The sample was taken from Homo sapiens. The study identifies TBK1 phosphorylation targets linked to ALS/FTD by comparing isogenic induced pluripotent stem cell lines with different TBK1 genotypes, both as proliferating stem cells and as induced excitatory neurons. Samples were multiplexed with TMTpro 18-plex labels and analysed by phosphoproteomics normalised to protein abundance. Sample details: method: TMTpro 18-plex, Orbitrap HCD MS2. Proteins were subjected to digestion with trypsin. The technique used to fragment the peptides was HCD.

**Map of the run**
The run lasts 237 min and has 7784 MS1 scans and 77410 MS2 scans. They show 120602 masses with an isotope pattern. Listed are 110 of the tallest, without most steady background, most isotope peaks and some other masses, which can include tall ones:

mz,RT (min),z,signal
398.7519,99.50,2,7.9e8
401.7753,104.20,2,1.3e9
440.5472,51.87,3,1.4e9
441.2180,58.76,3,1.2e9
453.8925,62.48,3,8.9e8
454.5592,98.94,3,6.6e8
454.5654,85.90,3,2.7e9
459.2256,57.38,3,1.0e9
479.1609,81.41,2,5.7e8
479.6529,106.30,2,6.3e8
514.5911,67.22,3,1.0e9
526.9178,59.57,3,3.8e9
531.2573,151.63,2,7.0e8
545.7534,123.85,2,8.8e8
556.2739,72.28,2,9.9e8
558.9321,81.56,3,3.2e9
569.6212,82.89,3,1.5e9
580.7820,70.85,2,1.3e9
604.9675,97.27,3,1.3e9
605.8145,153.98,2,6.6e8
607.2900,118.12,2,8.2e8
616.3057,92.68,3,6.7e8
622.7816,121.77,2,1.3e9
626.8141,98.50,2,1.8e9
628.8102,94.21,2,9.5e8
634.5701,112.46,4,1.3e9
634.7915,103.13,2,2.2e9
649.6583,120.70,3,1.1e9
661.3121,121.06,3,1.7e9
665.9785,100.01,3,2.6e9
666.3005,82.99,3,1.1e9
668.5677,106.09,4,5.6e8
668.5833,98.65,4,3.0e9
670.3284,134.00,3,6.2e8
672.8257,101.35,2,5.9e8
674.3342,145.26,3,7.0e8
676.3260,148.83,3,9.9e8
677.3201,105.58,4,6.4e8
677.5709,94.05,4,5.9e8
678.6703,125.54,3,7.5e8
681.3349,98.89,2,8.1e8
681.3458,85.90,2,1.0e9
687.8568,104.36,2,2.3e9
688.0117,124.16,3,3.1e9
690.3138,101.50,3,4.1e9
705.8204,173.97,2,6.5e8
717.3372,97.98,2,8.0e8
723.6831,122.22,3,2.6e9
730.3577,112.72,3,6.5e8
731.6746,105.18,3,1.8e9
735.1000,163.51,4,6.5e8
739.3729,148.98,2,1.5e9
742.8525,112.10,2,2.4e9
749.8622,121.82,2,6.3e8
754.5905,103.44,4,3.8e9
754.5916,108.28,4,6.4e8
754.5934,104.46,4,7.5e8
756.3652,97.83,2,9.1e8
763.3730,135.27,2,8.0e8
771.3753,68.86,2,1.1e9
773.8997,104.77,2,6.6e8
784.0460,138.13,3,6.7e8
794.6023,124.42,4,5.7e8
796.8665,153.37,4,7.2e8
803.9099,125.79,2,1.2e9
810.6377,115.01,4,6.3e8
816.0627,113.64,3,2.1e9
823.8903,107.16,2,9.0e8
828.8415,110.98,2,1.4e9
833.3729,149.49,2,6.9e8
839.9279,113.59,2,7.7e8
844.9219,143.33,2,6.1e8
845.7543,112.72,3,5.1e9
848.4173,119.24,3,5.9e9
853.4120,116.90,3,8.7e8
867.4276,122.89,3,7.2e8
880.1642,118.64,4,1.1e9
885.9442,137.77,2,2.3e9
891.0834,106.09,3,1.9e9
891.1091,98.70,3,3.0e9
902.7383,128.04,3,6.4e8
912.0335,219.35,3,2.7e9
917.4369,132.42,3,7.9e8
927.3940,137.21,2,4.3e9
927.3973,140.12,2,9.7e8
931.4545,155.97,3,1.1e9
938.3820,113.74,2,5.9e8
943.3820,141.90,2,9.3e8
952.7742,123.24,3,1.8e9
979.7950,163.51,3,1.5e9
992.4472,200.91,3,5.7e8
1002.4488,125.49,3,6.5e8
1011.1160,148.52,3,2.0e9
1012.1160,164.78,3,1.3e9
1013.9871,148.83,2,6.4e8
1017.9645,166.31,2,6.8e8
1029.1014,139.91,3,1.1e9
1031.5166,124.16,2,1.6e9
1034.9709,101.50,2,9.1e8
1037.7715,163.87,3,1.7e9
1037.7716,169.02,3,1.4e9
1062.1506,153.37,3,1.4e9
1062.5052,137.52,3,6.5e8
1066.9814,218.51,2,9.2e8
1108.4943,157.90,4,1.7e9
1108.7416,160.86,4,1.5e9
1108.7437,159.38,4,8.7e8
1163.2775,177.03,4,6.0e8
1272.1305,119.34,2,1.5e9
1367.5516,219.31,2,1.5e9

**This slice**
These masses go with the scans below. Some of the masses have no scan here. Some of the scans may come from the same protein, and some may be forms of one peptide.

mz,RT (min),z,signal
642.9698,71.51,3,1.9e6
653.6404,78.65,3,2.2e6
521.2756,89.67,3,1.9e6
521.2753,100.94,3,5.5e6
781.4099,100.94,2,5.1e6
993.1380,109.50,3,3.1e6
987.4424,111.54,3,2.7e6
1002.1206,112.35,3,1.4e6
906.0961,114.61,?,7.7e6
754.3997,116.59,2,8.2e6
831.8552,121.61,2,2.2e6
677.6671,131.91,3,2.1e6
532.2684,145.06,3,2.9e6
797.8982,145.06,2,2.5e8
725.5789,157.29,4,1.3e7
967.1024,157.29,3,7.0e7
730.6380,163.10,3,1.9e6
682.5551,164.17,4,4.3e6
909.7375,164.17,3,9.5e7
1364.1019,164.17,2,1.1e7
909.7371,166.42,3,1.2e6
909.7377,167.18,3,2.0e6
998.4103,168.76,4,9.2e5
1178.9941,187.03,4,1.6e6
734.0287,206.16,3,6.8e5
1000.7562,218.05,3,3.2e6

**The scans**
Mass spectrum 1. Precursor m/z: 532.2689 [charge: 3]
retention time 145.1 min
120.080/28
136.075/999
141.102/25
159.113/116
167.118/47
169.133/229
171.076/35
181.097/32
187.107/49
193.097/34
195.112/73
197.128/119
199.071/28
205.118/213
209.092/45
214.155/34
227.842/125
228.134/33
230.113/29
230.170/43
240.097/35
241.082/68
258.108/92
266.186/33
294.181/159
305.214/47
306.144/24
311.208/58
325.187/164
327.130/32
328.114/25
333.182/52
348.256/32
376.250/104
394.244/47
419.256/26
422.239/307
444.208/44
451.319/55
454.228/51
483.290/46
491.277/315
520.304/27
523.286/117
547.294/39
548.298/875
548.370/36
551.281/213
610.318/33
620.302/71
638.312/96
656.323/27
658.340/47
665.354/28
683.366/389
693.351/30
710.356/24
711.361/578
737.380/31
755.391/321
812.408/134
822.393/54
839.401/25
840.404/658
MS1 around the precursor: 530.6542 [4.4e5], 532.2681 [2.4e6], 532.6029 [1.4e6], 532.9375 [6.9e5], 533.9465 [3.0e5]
Best candidate: (tmtpro)-ADGYEPPVQESV - firm, 99%
Peak annotations: 136.075 Imm-Y, 167.118 internal PP-CO, 169.133 internal PV-CO, 187.107 y2-H2O, 195.112 internal PP, 197.128 internal PV, 205.118 y2, 228.134 internal VQ, 230.113 internal QE-CO, 240.097 internal QE-H2O, 258.108 internal QE, 294.181 internal PPV, 305.214 intact tag, 325.187 internal PVQ, 348.256 a1, 376.250 b1, 422.239 internal PPVQ, 444.208 y4-H2O, 454.228 internal PVQE, 491.277 b2, 520.304 a3, 548.298 b3, 551.281 internal PPVQE, 638.312 internal PPVQES, 658.340 y6, 683.366 a4, 693.351 b4-H2O, 711.361 b4, 737.380 y7-H2O, 755.391 y7, 812.408 a5, 822.393 b5-H2O, 840.404 b5

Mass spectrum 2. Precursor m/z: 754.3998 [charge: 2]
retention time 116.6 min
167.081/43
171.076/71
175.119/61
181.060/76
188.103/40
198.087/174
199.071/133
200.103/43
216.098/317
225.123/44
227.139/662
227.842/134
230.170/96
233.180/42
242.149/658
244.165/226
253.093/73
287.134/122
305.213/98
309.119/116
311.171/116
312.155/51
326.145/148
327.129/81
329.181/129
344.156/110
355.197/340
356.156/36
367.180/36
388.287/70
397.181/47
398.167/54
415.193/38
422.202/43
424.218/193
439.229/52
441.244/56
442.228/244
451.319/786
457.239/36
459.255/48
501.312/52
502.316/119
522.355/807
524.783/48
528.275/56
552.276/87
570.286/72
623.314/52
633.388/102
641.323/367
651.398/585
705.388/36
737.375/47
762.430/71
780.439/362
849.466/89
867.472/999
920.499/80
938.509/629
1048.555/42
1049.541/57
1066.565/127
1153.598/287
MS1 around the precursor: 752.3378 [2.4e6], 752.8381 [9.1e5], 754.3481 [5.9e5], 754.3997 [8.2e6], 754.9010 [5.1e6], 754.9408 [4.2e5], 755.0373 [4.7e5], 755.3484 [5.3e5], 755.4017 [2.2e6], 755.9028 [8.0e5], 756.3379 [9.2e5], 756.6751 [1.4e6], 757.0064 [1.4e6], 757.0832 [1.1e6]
Best candidate: (ac)-ALQSQASEEAK(tmtpro) - firm, 99%
Peak annotations: 188.103 internal QS-CO, 198.087 internal QS-H2O, 200.103 internal QA, 216.098 internal QS, 227.139 b2, 242.149 internal LQ, 287.134 internal SQA, 305.213 intact tag, 311.171 internal LQS-H2O, 326.145 internal QSQ-H2O, 329.181 internal LQS, 344.156 internal QSQ, 355.197 b3, 415.193 internal QSQA, 424.218 b4-H2O, 442.228 b4, 451.319 y1, 457.239 internal LQSQ, 522.355 y2, 524.783 y7-H2O++, 552.276 b5-H2O, 570.286 b5, 623.314 b6-H2O, 633.388 y3-H2O, 641.323 b6, 651.398 y3, 762.430 y4-H2O, 780.439 y4, 849.466 y5-H2O, 867.472 y5, 920.499 y6-H2O, 938.509 y6, 1048.555 y7-H2O, 1049.541 y7-NH3, 1066.565 y7, 1153.598 y8

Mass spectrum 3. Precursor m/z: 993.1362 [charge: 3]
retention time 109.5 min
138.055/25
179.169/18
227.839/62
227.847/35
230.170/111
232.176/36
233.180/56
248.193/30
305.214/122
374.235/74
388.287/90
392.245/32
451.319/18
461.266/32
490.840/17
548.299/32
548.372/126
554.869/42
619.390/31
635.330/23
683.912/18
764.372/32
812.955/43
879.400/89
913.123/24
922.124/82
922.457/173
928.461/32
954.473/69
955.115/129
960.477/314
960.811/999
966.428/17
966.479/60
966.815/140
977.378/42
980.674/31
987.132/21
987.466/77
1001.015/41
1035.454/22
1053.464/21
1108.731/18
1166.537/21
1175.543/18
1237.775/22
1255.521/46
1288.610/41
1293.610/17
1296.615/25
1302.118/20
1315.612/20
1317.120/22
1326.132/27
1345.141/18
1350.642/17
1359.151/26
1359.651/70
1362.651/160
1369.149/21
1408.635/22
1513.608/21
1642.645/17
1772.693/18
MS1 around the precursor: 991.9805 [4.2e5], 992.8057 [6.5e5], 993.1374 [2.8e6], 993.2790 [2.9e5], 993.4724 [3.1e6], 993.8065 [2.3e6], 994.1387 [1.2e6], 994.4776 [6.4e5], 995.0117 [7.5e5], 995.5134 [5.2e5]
Best candidate: (tmtpro)-SS(ph)SSEDSSSDEEEEQK(tmtpro)K(tmtpro)P - tentative, 45%; (tmtpro)-SSS(ph)SEDSSSDEEEEQK(tmtpro)K(tmtpro)P - speculative, 30%; (tmtpro)-SSSS(ph)EDSSSDEEEEQK(tmtpro)K(tmtpro)P - speculative, 15%; (tmtpro)-S(ph)SSSEDSSSDEEEEQK(tmtpro)K(tmtpro)P - speculative, 10%
Peak annotations, assuming the first: 305.214 intact tag, 392.245 b1, 461.266 b2-H3PO4, 490.840 y3++, 548.299 b3-H3PO4, 548.372 y2, 554.869 y4++, 619.390 y5++, 635.330 b4-H3PO4, 683.912 y6++, 764.372 b5-H3PO4, 812.955 y8++, 879.400 b6-H3PO4, 960.477 precursor-H3PO4+++, 960.811 precursor-H3PO4+++ iso1, 966.428 b7-H3PO4, 977.378 b6, 980.674 y3, 987.132 precursor-H2O+++, 987.466 precursor-NH3+++, 1001.015 y12++, 1053.464 b8-H3PO4, 1108.731 y4, 1166.537 b16-H3PO4++, 1237.775 y5, 1255.521 b10-H3PO4, 1513.608 b12-H3PO4, 1642.645 b13-H3PO4

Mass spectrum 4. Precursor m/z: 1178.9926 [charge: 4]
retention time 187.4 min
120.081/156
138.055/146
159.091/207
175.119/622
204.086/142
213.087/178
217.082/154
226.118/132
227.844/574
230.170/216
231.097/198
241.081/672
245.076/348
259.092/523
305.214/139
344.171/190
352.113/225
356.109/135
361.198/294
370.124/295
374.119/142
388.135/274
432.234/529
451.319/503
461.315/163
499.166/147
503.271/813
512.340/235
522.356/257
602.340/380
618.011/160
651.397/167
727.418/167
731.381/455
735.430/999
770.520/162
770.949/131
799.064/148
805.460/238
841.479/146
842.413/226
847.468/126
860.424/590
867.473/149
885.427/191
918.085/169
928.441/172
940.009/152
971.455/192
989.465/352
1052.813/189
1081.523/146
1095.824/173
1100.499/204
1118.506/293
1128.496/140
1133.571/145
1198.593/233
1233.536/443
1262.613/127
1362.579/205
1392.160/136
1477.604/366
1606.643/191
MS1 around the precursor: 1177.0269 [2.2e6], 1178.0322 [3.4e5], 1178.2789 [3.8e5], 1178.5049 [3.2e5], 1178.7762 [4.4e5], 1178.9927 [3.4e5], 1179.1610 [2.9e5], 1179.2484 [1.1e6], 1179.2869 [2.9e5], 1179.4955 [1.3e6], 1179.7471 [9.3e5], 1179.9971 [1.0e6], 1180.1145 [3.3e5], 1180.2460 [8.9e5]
Best candidate: (tmtpro)-RLPVPRPSFDAS(ph)AS(ph)EEEEEEEEEEDEDEEEEVAAWR - firm, 99%
Peak annotations: 120.081 Imm-F, 159.091 Imm-W, 175.119 y1, 217.082 internal ED-CO, 231.097 internal EE-CO, 241.081 internal EE-H2O, 245.076 internal ED, 259.092 internal EE, 305.214 intact tag, 344.171 y2-NH3, 356.109 internal EED-H2O, 361.198 y2, 370.124 internal EEE-H2O, 374.119 internal EED, 388.135 internal EEE, 432.234 y3, 461.315 b1, 503.271 y4, 512.340 b6++, 602.340 y5, 731.381 y6, 735.430 b10++, 770.520 b4, 770.949 b11++, 805.460 b12-H3PO4++, 842.413 y7-H2O, 860.424 y7, 971.455 y8-H2O, 989.465 y8, 1100.499 y9-H2O, 1118.506 y9, 1233.536 y10, 1362.579 y11, 1477.604 y12, 1606.643 y13

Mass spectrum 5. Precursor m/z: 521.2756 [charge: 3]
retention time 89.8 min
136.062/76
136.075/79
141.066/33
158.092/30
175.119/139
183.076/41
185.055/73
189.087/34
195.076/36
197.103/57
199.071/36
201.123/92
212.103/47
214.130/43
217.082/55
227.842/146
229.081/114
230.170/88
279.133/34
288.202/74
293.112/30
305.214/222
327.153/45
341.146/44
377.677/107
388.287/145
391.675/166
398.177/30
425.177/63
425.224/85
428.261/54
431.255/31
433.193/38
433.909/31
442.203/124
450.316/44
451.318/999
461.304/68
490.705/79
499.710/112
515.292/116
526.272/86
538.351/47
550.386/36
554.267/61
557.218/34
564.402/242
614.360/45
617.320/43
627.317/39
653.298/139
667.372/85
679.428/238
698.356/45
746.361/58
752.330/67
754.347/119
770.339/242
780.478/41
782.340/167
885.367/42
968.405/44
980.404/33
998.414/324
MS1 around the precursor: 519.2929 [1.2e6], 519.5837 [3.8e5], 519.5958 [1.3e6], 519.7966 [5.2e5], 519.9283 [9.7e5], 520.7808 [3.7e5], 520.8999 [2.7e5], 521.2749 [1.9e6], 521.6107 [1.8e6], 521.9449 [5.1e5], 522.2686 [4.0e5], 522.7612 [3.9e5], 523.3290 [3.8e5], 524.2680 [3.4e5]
Best candidate: (ac)-TFTFQSEDLK(tmtpro) - speculative, 25%
Peak annotations: 305.214 intact tag, 451.318 y1, 564.402 y2, 679.428 y3, 980.404 b8-H2O, 998.414 b8

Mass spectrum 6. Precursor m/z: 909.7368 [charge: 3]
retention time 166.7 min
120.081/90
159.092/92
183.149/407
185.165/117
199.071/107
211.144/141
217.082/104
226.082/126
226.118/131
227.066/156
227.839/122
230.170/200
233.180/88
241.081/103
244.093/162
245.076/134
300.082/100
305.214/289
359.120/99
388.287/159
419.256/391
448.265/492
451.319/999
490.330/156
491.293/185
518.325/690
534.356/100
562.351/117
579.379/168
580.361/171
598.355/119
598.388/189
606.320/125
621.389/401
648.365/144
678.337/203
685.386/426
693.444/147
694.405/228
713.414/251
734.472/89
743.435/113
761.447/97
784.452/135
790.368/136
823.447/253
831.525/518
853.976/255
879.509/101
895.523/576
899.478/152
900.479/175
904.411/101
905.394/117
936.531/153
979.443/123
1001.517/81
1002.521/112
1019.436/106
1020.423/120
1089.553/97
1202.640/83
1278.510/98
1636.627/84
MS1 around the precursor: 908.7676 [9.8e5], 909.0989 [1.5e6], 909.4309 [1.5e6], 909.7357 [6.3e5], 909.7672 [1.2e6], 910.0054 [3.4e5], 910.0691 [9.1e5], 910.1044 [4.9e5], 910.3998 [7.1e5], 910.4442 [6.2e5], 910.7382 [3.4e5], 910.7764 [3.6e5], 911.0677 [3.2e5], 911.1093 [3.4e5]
Best candidate: (tmtpro)-WDS(ph)DNDEENEDVPISM(ox)K(tmtpro) - firm, 99%
Peak annotations: 159.092 Imm-W, 305.214 intact tag, 359.120 internal NDE, 448.265 y5++, 451.319 y1, 491.293 b1, 534.356 y2-CH4SO, 598.355 y2, 606.320 b2, 621.389 y3-CH4SO, 685.386 y3, 734.472 y4-CH4SO, 790.368 b4-H3PO4, 831.525 y5-CH4SO, 895.523 y5, 904.411 b5-H3PO4, 1019.436 b6-H3PO4

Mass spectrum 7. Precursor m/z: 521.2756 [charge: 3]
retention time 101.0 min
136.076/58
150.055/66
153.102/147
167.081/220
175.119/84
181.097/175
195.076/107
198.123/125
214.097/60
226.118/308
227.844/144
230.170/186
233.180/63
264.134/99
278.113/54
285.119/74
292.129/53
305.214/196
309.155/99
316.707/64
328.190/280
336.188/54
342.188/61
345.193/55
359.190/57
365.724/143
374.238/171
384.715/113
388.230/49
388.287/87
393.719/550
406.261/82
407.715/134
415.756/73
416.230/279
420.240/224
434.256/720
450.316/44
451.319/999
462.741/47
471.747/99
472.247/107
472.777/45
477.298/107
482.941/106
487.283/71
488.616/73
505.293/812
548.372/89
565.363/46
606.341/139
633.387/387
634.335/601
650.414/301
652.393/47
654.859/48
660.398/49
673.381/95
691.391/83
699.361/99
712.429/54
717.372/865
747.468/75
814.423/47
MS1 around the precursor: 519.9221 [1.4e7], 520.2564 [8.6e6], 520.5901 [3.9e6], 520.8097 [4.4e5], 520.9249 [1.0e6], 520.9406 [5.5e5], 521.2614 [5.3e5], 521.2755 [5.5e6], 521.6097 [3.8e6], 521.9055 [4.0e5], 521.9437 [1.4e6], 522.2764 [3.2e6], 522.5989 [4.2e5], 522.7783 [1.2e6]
Best candidate: (tmtpro)-EAET(ph)PQAK(tmtpro) - firm, 99%
Peak annotations: 198.123 internal PQ-CO, 226.118 internal PQ, 305.214 intact tag, 365.724 y4-NH3++, 374.238 y4++, 406.261 a1, 415.756 y5-H3PO4++, 434.256 b1, 451.319 y1, 477.298 a2, 487.283 b2-H2O, 488.616 precursor-H3PO4+++, 505.293 b2, 606.341 a3, 633.387 y3-NH3, 634.335 b3, 650.414 y3, 717.372 b4-H3PO4, 747.468 y4, 814.423 b5-H3PO4

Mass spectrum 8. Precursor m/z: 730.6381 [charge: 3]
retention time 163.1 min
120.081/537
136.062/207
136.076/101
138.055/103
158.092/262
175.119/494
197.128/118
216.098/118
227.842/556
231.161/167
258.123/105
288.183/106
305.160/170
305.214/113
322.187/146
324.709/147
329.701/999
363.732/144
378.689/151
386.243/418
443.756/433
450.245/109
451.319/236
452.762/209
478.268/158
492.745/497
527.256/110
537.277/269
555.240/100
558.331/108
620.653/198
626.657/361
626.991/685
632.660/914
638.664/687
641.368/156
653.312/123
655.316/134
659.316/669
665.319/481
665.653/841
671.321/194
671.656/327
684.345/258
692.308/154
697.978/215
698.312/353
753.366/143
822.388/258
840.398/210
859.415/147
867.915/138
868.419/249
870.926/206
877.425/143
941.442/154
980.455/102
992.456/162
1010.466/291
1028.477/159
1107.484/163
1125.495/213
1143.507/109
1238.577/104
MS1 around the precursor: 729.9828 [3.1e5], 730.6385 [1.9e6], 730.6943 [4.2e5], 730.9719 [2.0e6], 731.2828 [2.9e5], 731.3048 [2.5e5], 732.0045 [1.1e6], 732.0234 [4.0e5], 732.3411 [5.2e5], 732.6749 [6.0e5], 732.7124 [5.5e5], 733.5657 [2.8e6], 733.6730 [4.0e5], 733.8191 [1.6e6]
Best candidate: (tmtpro)-RNT(ph)IDS(ph)TSS(ph)FSQFR - good, 90%; (tmtpro)-RNT(ph)IDS(ph)TS(ph)SFSQFR - speculative, 5%
Peak annotations, assuming the first: 120.081 Imm-F, 158.092 y1-NH3, 175.119 y1, 231.161 b1++, 288.183 b2++, 305.160 y2-NH3, 305.214 intact tag, 322.187 y2, 329.701 b3-H3PO4++, 378.689 b3++, 386.243 b4-H3PO4++, 443.756 b5-H3PO4++, 450.245 y3, 492.745 b5++, 527.256 b6-H3PO4++, 537.277 y4, 558.331 b2-NH3, 684.345 y5, 697.978 precursor-H3PO4+++, 698.312 precursor-H3PO4+++ iso1, 753.366 y6-H3PO4, 840.398 y7-H3PO4, 941.442 y8-H3PO4

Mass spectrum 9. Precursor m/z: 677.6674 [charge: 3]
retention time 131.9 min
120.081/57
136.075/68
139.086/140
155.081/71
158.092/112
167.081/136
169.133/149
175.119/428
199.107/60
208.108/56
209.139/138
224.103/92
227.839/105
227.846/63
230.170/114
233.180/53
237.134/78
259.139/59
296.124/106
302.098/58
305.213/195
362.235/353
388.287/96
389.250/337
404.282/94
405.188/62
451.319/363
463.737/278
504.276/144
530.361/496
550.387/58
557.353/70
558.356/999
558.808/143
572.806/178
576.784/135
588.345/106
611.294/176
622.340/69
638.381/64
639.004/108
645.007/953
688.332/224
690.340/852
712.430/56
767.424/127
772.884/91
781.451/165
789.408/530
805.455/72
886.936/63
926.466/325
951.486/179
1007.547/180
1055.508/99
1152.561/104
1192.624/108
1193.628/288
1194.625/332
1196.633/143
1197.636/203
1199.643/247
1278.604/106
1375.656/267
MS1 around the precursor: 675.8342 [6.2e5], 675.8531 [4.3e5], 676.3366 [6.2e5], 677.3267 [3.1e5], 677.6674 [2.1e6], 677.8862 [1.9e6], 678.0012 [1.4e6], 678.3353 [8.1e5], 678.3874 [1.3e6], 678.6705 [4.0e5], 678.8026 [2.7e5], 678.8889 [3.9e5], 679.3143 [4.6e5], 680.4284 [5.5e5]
Best candidate: (tmtpro)-GPVPGS(ph)PEHVGEDLTR - firm, 99%
Peak annotations: 155.081 internal PG, 158.092 y1-NH3, 175.119 y1, 209.139 internal HV-CO, 237.134 internal HV, 259.139 y2-NH3, 302.098 internal GED, 305.213 intact tag, 362.235 b1, 389.250 y3, 463.737 y8++, 504.276 y4, 530.361 a3, 558.356 b3, 572.806 b9-H3PO4++, 576.784 y10++, 611.294 y11-H3PO4++, 622.340 b10-H3PO4++, 645.007 precursor-H3PO4+++, 688.332 y13-H3PO4++, 690.340 y6, 712.430 b5, 772.884 b13-H3PO4++, 781.451 b6-H3PO4, 789.408 y7, 926.466 y8, 1007.547 b8-H3PO4, 1055.508 y9, 1152.561 y10, 1278.604 y12-H3PO4, 1375.656 y13-H3PO4

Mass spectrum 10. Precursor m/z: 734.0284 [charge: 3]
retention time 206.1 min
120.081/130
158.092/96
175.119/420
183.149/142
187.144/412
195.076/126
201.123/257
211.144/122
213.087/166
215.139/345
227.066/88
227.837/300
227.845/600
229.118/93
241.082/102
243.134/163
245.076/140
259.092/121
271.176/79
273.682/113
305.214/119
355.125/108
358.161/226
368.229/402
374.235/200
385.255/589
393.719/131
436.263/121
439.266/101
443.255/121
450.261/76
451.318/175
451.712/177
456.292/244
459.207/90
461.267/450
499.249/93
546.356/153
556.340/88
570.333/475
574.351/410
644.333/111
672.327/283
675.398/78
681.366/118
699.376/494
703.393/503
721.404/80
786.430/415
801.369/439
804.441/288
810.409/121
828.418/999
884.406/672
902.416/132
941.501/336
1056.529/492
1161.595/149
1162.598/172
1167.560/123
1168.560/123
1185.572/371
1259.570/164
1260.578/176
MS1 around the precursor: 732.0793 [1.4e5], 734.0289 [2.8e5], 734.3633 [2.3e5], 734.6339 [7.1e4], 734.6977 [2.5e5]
Best candidate: (tmtpro)-S(ph)SLETLEDIEENAPLR - tentative, 60%; (tmtpro)-SS(ph)LETLEDIEENAPLR - tentative, 40%
Peak annotations, assuming the first: 158.092 y1-NH3, 175.119 y1, 183.149 internal PL-CO, 187.144 internal TL-CO, 201.123 internal SL, 211.144 internal PL, 215.139 internal TL, 227.066 internal ED-H2O, 229.118 internal DI, 241.082 internal EE-H2O, 243.134 internal LE, 245.076 internal ED, 259.092 internal EE, 271.176 y2-NH3, 305.214 intact tag, 358.161 internal LED, 368.229 y3-NH3, 385.255 y3, 439.266 y4-NH3, 456.292 y4, 459.207 internal TLED, 461.267 b2-H3PO4, 570.333 y5, 574.351 b3-H3PO4, 644.333 a3, 672.327 b3, 681.366 y6-H2O, 699.376 y6, 703.393 b4-H3PO4, 801.369 b4, 804.441 b5-H3PO4, 810.409 y7-H2O, 828.418 y7, 884.406 b5-H2O, 902.416 b5, 941.501 y8, 1056.529 y9, 1161.595 b8-H3PO4, 1162.598 b8-H3PO4 iso1, 1167.560 y10-H2O, 1168.560 y10-H2O iso1, 1185.572 y10, 1259.570 b8, 1260.578 b8 iso1

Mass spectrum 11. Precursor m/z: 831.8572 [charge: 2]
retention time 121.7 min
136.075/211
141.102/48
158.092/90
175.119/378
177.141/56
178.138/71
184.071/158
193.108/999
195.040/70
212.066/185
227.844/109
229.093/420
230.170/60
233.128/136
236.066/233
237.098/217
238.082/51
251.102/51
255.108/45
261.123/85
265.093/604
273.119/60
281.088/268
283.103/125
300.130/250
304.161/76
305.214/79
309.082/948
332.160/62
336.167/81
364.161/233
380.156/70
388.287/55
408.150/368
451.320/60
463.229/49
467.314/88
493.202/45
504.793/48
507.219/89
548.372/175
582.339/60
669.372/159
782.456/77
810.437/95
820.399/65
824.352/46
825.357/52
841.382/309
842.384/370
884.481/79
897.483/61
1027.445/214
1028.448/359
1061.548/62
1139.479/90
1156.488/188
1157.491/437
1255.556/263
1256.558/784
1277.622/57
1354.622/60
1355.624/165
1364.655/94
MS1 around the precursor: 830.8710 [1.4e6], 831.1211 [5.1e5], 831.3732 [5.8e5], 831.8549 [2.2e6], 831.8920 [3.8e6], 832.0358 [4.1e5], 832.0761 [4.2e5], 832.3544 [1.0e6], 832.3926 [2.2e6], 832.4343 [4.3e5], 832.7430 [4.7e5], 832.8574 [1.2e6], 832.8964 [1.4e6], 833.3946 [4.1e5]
Best candidate: unidentified

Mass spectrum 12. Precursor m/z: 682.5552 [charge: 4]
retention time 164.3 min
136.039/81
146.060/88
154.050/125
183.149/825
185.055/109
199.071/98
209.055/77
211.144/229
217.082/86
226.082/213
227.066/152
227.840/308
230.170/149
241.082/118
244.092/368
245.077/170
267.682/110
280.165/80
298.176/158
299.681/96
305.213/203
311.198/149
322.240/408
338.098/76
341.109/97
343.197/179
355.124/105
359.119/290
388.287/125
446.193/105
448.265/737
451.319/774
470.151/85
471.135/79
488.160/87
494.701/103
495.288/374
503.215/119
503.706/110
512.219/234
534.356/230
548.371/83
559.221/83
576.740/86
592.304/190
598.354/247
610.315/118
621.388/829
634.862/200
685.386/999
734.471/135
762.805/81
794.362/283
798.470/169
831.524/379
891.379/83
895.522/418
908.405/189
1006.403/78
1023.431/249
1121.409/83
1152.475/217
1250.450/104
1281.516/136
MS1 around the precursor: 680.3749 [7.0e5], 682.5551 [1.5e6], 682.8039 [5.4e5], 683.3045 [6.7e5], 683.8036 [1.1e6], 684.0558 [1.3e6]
The same neutral mass as scan 6, in a different charge state, but 2 min earlier. Recurring here: that scan's y1, y2, y3, y5 and y5++.
Best candidate: (tmtpro)-WDS(ph)DNDEENEDVPISM(ox)K(tmtpro) - good, 90%
Peak annotations: 267.682 y2-CH4SO++, 280.165 internal PIS-H2O, 298.176 internal PIS, 299.681 y2++, 305.213 intact tag, 311.198 y3-CH4SO++, 341.109 internal NDE-H2O, 343.197 y3++, 359.119 internal NDE, 448.265 y5++, 451.319 y1, 488.160 internal NDEE, 534.356 y2-CH4SO, 598.354 y2, 621.388 y3-CH4SO, 685.386 y3, 734.471 y4-CH4SO, 798.470 y4, 831.524 y5-CH4SO, 895.522 y5

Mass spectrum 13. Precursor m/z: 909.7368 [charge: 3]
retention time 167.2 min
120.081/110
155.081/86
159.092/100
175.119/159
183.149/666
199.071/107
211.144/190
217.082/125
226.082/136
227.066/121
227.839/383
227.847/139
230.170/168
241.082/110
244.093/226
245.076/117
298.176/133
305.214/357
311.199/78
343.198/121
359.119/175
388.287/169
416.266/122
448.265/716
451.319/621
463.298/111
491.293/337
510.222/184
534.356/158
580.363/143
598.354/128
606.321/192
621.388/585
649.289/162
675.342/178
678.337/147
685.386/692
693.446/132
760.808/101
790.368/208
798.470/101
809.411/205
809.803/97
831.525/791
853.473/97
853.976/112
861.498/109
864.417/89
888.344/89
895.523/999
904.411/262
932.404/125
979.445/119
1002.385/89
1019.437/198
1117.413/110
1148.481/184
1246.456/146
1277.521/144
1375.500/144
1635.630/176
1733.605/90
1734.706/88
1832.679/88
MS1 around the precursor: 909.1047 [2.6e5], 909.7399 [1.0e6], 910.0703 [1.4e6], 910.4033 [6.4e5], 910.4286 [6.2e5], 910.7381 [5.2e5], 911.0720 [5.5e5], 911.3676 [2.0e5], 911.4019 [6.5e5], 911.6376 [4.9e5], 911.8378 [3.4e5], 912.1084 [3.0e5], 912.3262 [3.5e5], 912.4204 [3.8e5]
Same precursor as scan 6. The peaks in common include that scan's b1, b2, y1, y2, y3, y5 and y5++.
Best candidate: (tmtpro)-WDS(ph)DNDEENEDVPISM(ox)K(tmtpro) - firm, 99%
Peak annotations: 159.092 Imm-W, 183.149 internal PI-CO, 211.144 internal PI, 217.082 internal DE-CO, 226.082 internal EN-H2O, 227.066 internal DE-H2O, 244.093 internal EN, 245.076 internal DE, 298.176 internal PIS, 305.214 intact tag, 311.199 y3-CH4SO++, 343.198 y3++, 359.119 internal NDE, 416.266 y5-CH4SO++, 448.265 y5++, 451.319 y1, 463.298 a1, 491.293 b1, 534.356 y2-CH4SO, 598.354 y2, 606.321 b2, 621.388 y3-CH4SO, 675.342 b3-H3PO4, 685.386 y3, 790.368 b4-H3PO4, 798.470 y4, 831.525 y5-CH4SO, 888.344 b4, 895.523 y5, 904.411 b5-H3PO4, 1002.385 b5, 1019.437 b6-H3PO4, 1117.413 b6, 1148.481 b7-H3PO4, 1246.456 b7, 1277.521 b8-H3PO4, 1375.500 b8, 1635.630 b11-H3PO4, 1733.605 b11, 1734.706 b12-H3PO4, 1832.679 b12

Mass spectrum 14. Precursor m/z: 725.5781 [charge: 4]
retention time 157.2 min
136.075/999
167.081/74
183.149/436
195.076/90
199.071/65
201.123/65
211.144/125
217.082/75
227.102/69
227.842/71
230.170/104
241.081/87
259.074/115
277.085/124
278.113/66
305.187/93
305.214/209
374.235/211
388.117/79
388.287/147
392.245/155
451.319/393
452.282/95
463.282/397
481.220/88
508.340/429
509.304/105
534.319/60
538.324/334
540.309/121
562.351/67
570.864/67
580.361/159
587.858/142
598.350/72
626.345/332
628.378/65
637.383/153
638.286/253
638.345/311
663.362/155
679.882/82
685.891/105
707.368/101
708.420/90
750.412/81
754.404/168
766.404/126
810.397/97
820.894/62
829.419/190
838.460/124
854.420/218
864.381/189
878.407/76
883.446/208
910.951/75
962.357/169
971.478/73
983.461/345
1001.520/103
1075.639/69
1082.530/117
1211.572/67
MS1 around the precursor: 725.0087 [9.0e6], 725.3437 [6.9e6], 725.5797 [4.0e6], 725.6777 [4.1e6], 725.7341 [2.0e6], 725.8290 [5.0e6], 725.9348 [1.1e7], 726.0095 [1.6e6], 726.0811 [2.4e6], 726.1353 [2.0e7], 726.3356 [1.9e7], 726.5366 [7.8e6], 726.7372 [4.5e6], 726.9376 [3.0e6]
Best candidate: (tmtpro)-SAYQEYDS(ph)DS(ph)DVPEELK(tmtpro)R - firm, 98%
Peak annotations: 136.075 Imm-Y, 305.214 intact tag, 392.245 b1, 463.282 b2, 538.324 y6++, 587.858 y7++, 598.350 a3, 626.345 b3, 679.882 y9-H3PO4++, 754.404 b4, 820.894 y11-H3PO4++, 878.407 y12-H3PO4++, 883.446 b5, 1075.639 y6

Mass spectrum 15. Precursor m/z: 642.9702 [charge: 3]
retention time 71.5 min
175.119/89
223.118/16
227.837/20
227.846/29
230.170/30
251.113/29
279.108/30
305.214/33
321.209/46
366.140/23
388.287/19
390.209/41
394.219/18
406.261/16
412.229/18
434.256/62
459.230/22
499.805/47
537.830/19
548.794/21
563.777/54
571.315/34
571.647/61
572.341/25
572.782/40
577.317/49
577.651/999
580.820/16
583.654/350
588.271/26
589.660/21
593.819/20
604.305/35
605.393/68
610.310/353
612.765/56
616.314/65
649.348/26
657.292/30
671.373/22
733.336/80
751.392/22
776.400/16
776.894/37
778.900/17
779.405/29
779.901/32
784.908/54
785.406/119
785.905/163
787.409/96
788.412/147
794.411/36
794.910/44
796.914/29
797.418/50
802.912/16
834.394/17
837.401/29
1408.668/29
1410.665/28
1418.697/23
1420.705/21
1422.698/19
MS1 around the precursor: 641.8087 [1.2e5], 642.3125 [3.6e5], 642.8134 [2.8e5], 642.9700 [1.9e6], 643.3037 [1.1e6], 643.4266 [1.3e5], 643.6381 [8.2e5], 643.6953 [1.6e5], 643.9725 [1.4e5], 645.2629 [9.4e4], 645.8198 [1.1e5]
Best candidate: (tmtpro)-EHAK(tmtpro)S(ph)ES(ph)SQR - good, 90%
Peak annotations: 175.119 y1, 279.108 y4++, 305.214 intact tag, 390.209 y3, 406.261 a1, 434.256 b1, 459.230 y4-H3PO4, 537.830 b4++, 571.315 b2, 572.341 b5-H3PO4++, 588.271 y5-H3PO4, 610.310 precursor-H3PO4+++

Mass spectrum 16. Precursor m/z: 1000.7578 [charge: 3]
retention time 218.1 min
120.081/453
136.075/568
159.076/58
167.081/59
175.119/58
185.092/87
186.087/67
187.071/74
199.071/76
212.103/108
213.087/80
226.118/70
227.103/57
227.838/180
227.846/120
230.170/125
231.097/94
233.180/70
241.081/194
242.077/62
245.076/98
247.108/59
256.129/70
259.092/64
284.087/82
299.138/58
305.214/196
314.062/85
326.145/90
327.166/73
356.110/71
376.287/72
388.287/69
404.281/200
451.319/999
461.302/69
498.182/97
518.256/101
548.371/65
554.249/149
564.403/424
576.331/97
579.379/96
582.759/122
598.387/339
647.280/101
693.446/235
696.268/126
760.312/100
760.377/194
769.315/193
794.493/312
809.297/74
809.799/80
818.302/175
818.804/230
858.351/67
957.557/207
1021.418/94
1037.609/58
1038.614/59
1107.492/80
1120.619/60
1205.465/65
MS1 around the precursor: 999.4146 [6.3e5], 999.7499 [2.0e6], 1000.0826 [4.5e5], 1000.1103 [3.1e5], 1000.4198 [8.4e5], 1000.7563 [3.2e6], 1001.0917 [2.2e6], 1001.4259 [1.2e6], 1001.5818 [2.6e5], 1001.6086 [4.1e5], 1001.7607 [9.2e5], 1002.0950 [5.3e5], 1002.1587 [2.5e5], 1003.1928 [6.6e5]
Best candidate: (tmtpro)-VGDS(ph)DYS(ph)DGEEDFYYTEIK(tmtpro) - good, 90%
Peak annotations: 120.081 Imm-F, 136.075 Imm-Y, 159.076 internal GE-CO, 187.071 internal GE, 213.087 internal TE-H2O, 231.097 internal TE, 241.081 internal EE-H2O, 245.076 internal ED, 259.092 internal EE, 305.214 intact tag, 376.287 a1, 404.281 b1, 451.319 y1, 461.302 b2, 564.403 y2, 576.331 b3, 693.446 y3, 760.377 b5-H3PO4, 794.493 y4, 858.351 b5, 957.557 y5, 1021.418 b6, 1120.619 y6, 1205.465 b8-H3PO4

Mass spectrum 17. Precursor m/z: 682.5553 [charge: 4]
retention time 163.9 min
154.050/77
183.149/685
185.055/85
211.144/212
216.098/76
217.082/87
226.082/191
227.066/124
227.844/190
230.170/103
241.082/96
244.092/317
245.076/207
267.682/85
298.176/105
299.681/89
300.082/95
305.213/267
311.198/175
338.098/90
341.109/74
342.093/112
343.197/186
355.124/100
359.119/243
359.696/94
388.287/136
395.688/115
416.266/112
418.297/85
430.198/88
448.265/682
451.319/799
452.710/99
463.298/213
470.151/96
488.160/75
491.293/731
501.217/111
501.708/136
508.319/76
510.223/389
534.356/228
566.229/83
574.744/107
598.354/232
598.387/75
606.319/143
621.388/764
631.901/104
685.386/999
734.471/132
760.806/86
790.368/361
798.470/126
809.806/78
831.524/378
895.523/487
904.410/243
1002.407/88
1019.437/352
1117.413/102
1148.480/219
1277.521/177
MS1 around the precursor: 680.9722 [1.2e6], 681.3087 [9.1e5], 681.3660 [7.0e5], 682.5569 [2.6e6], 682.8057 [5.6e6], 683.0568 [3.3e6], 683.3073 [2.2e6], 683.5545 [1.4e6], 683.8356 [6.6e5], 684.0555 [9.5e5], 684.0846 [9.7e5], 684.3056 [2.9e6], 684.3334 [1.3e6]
Same precursor as scan 12 and at about the same time. The peaks in common include scan 12's y1, y2, y2++, y3, y3++, y4, y5 and y5++.
Best candidate: (tmtpro)-WDS(ph)DNDEENEDVPISM(ox)K(tmtpro) - firm, 99%
Peak annotations: 183.149 internal PI-CO, 211.144 internal PI, 216.098 internal EN-CO, 217.082 internal DE-CO, 226.082 internal EN-H2O, 227.066 internal DE-H2O, 244.092 internal EN, 245.076 internal DE, 267.682 y2-CH4SO++, 298.176 internal PIS, 299.681 y2++, 305.213 intact tag, 311.198 y3-CH4SO++, 341.109 internal NDE-H2O, 343.197 y3++, 359.119 internal NDE, 416.266 y5-CH4SO++, 448.265 y5++, 451.319 y1, 463.298 a1, 488.160 internal NDEE, 491.293 b1, 534.356 y2-CH4SO, 598.354 y2, 606.319 b2, 621.388 y3-CH4SO, 685.386 y3, 734.471 y4-CH4SO, 790.368 b4-H3PO4, 798.470 y4, 831.524 y5-CH4SO, 895.523 y5, 904.410 b5-H3PO4, 1019.437 b6-H3PO4, 1117.413 b6, 1148.480 b7-H3PO4, 1277.521 b8-H3PO4

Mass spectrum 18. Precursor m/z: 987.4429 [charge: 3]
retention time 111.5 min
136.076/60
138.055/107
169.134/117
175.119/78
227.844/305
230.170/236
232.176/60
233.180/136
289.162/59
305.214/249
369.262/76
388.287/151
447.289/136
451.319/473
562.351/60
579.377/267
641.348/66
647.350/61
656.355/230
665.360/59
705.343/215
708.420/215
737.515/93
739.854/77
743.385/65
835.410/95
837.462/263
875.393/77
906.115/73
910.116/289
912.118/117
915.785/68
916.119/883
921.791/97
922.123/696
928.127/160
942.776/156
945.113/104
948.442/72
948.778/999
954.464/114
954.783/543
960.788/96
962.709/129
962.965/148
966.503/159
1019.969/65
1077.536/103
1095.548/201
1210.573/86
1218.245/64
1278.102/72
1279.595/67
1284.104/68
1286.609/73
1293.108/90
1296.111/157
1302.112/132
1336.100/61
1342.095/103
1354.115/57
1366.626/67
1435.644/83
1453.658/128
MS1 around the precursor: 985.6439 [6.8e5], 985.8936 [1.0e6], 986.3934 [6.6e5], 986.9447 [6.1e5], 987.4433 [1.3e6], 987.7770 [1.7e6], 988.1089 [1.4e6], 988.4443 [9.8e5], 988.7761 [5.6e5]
Best candidate: (tmtpro)-K(tmtpro)SS(ph)SSEDSSS(ph)DEEEEQK(tmtpro) - tentative, 55%; (tmtpro)-K(tmtpro)S(ph)SSSEDSSS(ph)DEEEEQK(tmtpro) - speculative, 20%; (tmtpro)-K(tmtpro)SS(ph)SSEDS(ph)SSDEEEEQK(tmtpro) - speculative, 10%
Peak annotations, assuming the first: 305.214 intact tag, 369.262 b1++, 447.289 b3-H3PO4++, 451.319 y1, 562.351 y2-NH3, 579.377 y2, 656.355 b7-H3PO4++, 705.343 b7++, 708.420 y3, 737.515 b1, 739.854 b8-H2O++, 743.385 b9-H3PO4++, 837.462 y4, 954.783 precursor-H3PO4+++, 966.503 y5, 1077.536 y6-H2O, 1095.548 y6, 1210.573 y7, 1279.595 y8-H3PO4, 1366.626 y9-H3PO4, 1453.658 y10-H3PO4

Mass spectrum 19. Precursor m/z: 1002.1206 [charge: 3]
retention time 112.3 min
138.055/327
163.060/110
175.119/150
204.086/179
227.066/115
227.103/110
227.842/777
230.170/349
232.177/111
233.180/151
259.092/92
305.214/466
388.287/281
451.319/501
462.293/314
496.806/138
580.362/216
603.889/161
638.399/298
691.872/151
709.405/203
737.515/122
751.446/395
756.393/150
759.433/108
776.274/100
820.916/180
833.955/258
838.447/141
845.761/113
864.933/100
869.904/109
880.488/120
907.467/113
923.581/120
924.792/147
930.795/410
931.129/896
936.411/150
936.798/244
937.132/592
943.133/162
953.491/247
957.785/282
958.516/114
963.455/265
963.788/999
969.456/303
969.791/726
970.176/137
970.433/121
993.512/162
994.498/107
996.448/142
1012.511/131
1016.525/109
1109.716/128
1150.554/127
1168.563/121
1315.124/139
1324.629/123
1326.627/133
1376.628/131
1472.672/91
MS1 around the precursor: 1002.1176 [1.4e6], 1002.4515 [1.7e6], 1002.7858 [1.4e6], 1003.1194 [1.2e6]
Best candidate: (tmtpro)-K(tmtpro)ADS(ph)SSSEEESSSS(ph)EEEK(tmtpro) - speculative, 30%; (tmtpro)-K(tmtpro)ADS(ph)SSSEEESS(ph)SSEEEK(tmtpro) - speculative, 30%; (tmtpro)-K(tmtpro)ADS(ph)SSSEEES(ph)SSSEEEK(tmtpro) - speculative, 15%; (tmtpro)-K(tmtpro)ADS(ph)SSSEEESSS(ph)SEEEK(tmtpro) - speculative, 5%
Peak annotations, assuming the first: 305.214 intact tag, 451.319 y1, 462.293 b3++, 496.806 b4-H3PO4++, 580.362 y2, 691.872 b8-H3PO4++, 709.405 y3, 737.515 b1, 756.393 b9-H3PO4++, 820.916 b10-H3PO4++, 838.447 y4, 869.904 b10++, 907.467 y5-H3PO4, 923.581 b3, 969.456 precursor-H3PO4+++, 969.791 precursor-H3PO4+++ iso1, 994.498 y6-H3PO4, 996.448 precursor-NH3+++, 1168.563 y8-H3PO4

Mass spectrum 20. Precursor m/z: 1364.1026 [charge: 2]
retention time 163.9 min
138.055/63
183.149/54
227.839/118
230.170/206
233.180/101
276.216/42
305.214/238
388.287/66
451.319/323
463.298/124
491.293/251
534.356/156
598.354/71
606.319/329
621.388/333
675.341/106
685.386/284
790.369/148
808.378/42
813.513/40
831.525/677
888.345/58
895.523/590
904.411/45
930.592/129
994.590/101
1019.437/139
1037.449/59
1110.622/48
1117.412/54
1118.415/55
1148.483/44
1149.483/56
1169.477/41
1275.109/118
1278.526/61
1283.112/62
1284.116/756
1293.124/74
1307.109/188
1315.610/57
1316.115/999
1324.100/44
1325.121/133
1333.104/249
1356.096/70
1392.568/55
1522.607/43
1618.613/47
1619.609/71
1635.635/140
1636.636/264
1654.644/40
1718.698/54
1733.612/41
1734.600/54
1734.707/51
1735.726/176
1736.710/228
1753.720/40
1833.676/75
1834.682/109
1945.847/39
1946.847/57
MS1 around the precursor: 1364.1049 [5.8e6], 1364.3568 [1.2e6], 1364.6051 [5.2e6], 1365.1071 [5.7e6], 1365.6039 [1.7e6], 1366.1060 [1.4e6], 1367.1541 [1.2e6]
Same neutral mass as scan 12, at another charge and at about the same time. Shared peaks include scan 12's y1, y2, y3 and y5.
Best candidate: (tmtpro)-WDS(ph)DNDEENEDVPISM(ox)K(tmtpro) - firm, 99%
Peak annotations: 305.214 intact tag, 451.319 y1, 463.298 a1, 491.293 b1, 534.356 y2-CH4SO, 598.354 y2, 606.319 b2, 621.388 y3-CH4SO, 675.341 b3-H3PO4, 685.386 y3, 790.369 b4-H3PO4, 831.525 y5-CH4SO, 888.345 b4, 895.523 y5, 904.411 b5-H3PO4, 930.592 y6-CH4SO, 994.590 y6, 1019.437 b6-H3PO4, 1117.412 b6, 1118.415 b6 iso1, 1148.483 b7-H3PO4, 1149.483 b7-H3PO4 iso1, 1635.635 b11-H3PO4, 1636.636 b11-H3PO4 iso1, 1733.612 b11, 1734.707 b12-H3PO4

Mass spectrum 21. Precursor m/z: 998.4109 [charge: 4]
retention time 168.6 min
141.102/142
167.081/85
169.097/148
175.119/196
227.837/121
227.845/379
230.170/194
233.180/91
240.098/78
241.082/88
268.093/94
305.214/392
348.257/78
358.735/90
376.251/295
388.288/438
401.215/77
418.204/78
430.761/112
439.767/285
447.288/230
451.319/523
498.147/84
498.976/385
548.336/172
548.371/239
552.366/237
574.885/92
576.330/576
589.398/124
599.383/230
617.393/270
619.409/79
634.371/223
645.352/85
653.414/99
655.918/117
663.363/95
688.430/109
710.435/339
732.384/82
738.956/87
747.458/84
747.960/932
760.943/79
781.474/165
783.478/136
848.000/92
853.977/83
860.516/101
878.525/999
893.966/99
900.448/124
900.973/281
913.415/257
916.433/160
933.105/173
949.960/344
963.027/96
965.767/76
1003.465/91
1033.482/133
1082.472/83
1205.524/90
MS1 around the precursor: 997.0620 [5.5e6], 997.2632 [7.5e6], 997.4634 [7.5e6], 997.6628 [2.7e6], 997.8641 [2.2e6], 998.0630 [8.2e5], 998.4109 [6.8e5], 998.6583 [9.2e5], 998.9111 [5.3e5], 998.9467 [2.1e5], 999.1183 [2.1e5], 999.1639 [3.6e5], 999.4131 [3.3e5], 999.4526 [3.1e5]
Best candidate: (tmtpro)-AAESS(ph)S(ph)DS(ph)S(ph)DSDSSEDDEAPSK(tmtpro)PAGTTK(tmtpro) - speculative, 10%; (tmtpro)-AAESS(ph)S(ph)DS(ph)SDS(ph)DSSEDDEAPSK(tmtpro)PAGTTK(tmtpro) - speculative, 10%; (tmtpro)-AAESS(ph)S(ph)DS(ph)SDSDS(ph)SEDDEAPSK(tmtpro)PAGTTK(tmtpro) - speculative, 10%; (tmtpro)-AAESS(ph)S(ph)DS(ph)SDSDSS(ph)EDDEAPSK(tmtpro)PAGTTK(tmtpro) - speculative, 10%
Peak annotations, assuming the first: 141.102 internal AP-CO, 169.097 internal AP, 305.214 intact tag, 348.257 a1, 376.251 b1, 430.761 y6-H2O++, 439.767 y6++, 447.288 b2, 451.319 y1, 498.976 y9+++, 548.336 a3, 552.366 y2, 576.330 b3, 599.383 internal PSK(tmtpro)-H2O, 617.393 internal PSK(tmtpro), 645.352 b4-H2O, 653.414 y3, 655.918 y7++, 663.363 b4, 688.430 internal APSK(tmtpro), 710.435 y4, 732.384 b5-H3PO4, 738.956 y9-H2O++, 747.960 y9++, 781.474 y5, 783.478 y10++, 848.000 y11++, 860.516 y6-H2O, 878.525 y6, 963.027 y13++

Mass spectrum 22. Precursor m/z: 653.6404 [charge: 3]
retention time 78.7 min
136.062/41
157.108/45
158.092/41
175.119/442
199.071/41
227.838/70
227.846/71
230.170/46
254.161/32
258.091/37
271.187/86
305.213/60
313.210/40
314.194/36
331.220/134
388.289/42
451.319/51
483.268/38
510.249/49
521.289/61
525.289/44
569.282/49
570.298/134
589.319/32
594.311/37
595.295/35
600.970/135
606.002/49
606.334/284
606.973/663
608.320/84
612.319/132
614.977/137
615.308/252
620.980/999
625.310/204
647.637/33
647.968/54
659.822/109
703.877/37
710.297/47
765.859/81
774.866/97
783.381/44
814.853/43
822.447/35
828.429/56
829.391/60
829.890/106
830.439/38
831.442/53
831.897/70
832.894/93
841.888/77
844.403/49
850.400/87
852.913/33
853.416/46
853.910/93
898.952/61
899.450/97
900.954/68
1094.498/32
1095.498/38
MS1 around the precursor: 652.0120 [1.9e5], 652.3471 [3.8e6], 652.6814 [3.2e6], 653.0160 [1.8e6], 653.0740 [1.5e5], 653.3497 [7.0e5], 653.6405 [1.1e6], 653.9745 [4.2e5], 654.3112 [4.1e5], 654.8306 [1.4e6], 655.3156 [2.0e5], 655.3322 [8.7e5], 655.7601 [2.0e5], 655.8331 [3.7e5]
Best candidate: (tmtpro)-SESPC(cam)LRDS(ph)PDRR - firm, 99%
Peak annotations: 157.108 y1-H2O, 158.092 y1-NH3, 175.119 y1, 305.213 intact tag, 313.210 y2-H2O, 314.194 y2-NH3, 331.220 y2, 521.289 b2, 525.289 y4-H2O, 608.320 b3, 612.319 y5-H3PO4, 620.980 precursor-H3PO4+++, 625.310 b8++, 647.637 precursor-H2O+++, 647.968 precursor-NH3+++, 659.822 b9-H3PO4++, 710.297 y5, 765.859 b11-H3PO4++, 814.853 b11++

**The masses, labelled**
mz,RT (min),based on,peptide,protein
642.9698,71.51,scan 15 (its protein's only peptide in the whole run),(tmtpro)-EHAK(tmtpro)S(ph)ES(ph)SQR,SRSF4 (rests on one peptide)
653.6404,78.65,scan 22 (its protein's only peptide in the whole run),(tmtpro)-SESPC(cam)LRDS(ph)PDRR,SATB2 (rests on one peptide)
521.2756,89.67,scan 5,(ac)-TFTFQSEDLK(tmtpro) (only a guess),"ZNF704, if the peptide is right"
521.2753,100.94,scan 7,(tmtpro)-EAET(ph)PQAK(tmtpro),NOLC1
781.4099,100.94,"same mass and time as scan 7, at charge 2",(tmtpro)-EAET(ph)PQAK(tmtpro),NOLC1
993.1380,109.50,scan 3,(tmtpro)-SS(ph)SSEDSSSDEEEEQK(tmtpro)K(tmtpro)P (site uncertain),NOLC1
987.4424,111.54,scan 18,(tmtpro)-K(tmtpro)SS(ph)SSEDSSS(ph)DEEEEQK(tmtpro) (site uncertain),NOLC1
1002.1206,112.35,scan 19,(tmtpro)-K(tmtpro)ADS(ph)SSSEEESSSS(ph)EEEK(tmtpro) (only a guess),"NOLC1, if the peptide is right"
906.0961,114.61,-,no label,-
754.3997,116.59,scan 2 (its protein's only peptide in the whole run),(ac)-ALQSQASEEAK(tmtpro),SLC16A2 (rests on one peptide)
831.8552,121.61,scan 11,no label,-
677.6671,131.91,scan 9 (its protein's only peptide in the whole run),(tmtpro)-GPVPGS(ph)PEHVGEDLTR,PRR35 (rests on one peptide)
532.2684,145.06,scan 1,(tmtpro)-ADGYEPPVQESV,RPS3A
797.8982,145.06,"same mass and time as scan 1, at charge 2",(tmtpro)-ADGYEPPVQESV,RPS3A
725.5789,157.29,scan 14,(tmtpro)-SAYQEYDS(ph)DS(ph)DVPEELK(tmtpro)R,VPS50
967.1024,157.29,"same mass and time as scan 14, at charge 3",(tmtpro)-SAYQEYDS(ph)DS(ph)DVPEELK(tmtpro)R,VPS50
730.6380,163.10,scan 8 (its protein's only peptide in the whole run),(tmtpro)-RNT(ph)IDS(ph)TSS(ph)FSQFR (site uncertain),CABLES1 (rests on one peptide)
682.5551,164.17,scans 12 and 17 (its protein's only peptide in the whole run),(tmtpro)-WDS(ph)DNDEENEDVPISM(ox)K(tmtpro),DMXL1 (rests on one peptide)
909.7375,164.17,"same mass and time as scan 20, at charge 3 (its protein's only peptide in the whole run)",(tmtpro)-WDS(ph)DNDEENEDVPISM(ox)K(tmtpro),DMXL1 (rests on one peptide)
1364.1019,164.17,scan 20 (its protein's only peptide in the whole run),(tmtpro)-WDS(ph)DNDEENEDVPISM(ox)K(tmtpro),DMXL1 (rests on one peptide)
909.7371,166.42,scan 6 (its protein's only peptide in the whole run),(tmtpro)-WDS(ph)DNDEENEDVPISM(ox)K(tmtpro),DMXL1 (rests on one peptide)
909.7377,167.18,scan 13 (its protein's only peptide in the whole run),(tmtpro)-WDS(ph)DNDEENEDVPISM(ox)K(tmtpro),DMXL1 (rests on one peptide)
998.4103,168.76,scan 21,(tmtpro)-AAESS(ph)S(ph)DS(ph)S(ph)DSDSSEDDEAPSK(tmtpro)PAGTTK(tmtpro) (only a guess),"NOLC1, if the peptide is right"
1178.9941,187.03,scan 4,(tmtpro)-RLPVPRPSFDAS(ph)AS(ph)EEEEEEEEEEDEDEEEEVAAWR,SENP3
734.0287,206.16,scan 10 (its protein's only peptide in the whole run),(tmtpro)-S(ph)SLETLEDIEENAPLR (site uncertain),CABLES1 (rests on one peptide)
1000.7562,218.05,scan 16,(tmtpro)-VGDS(ph)DYS(ph)DGEEDFYYTEIK(tmtpro),ZNF704

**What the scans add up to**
- Scans 3, 7 and 18: 3 peptides of Nucleolar and coiled-body phosphoprotein 1 (NOLC1, Q14978). These scans cover residues 263-281 and 594-601 of its 699 residues. Scans 19 and 21 may belong here too.
- Scans 8 and 10: 2 peptides of CDK5 and ABL1 enzyme substrate 1 (CABLES1, Q8TDN4). These scans cover residues 290-305 and 413-426 of its 633 residues.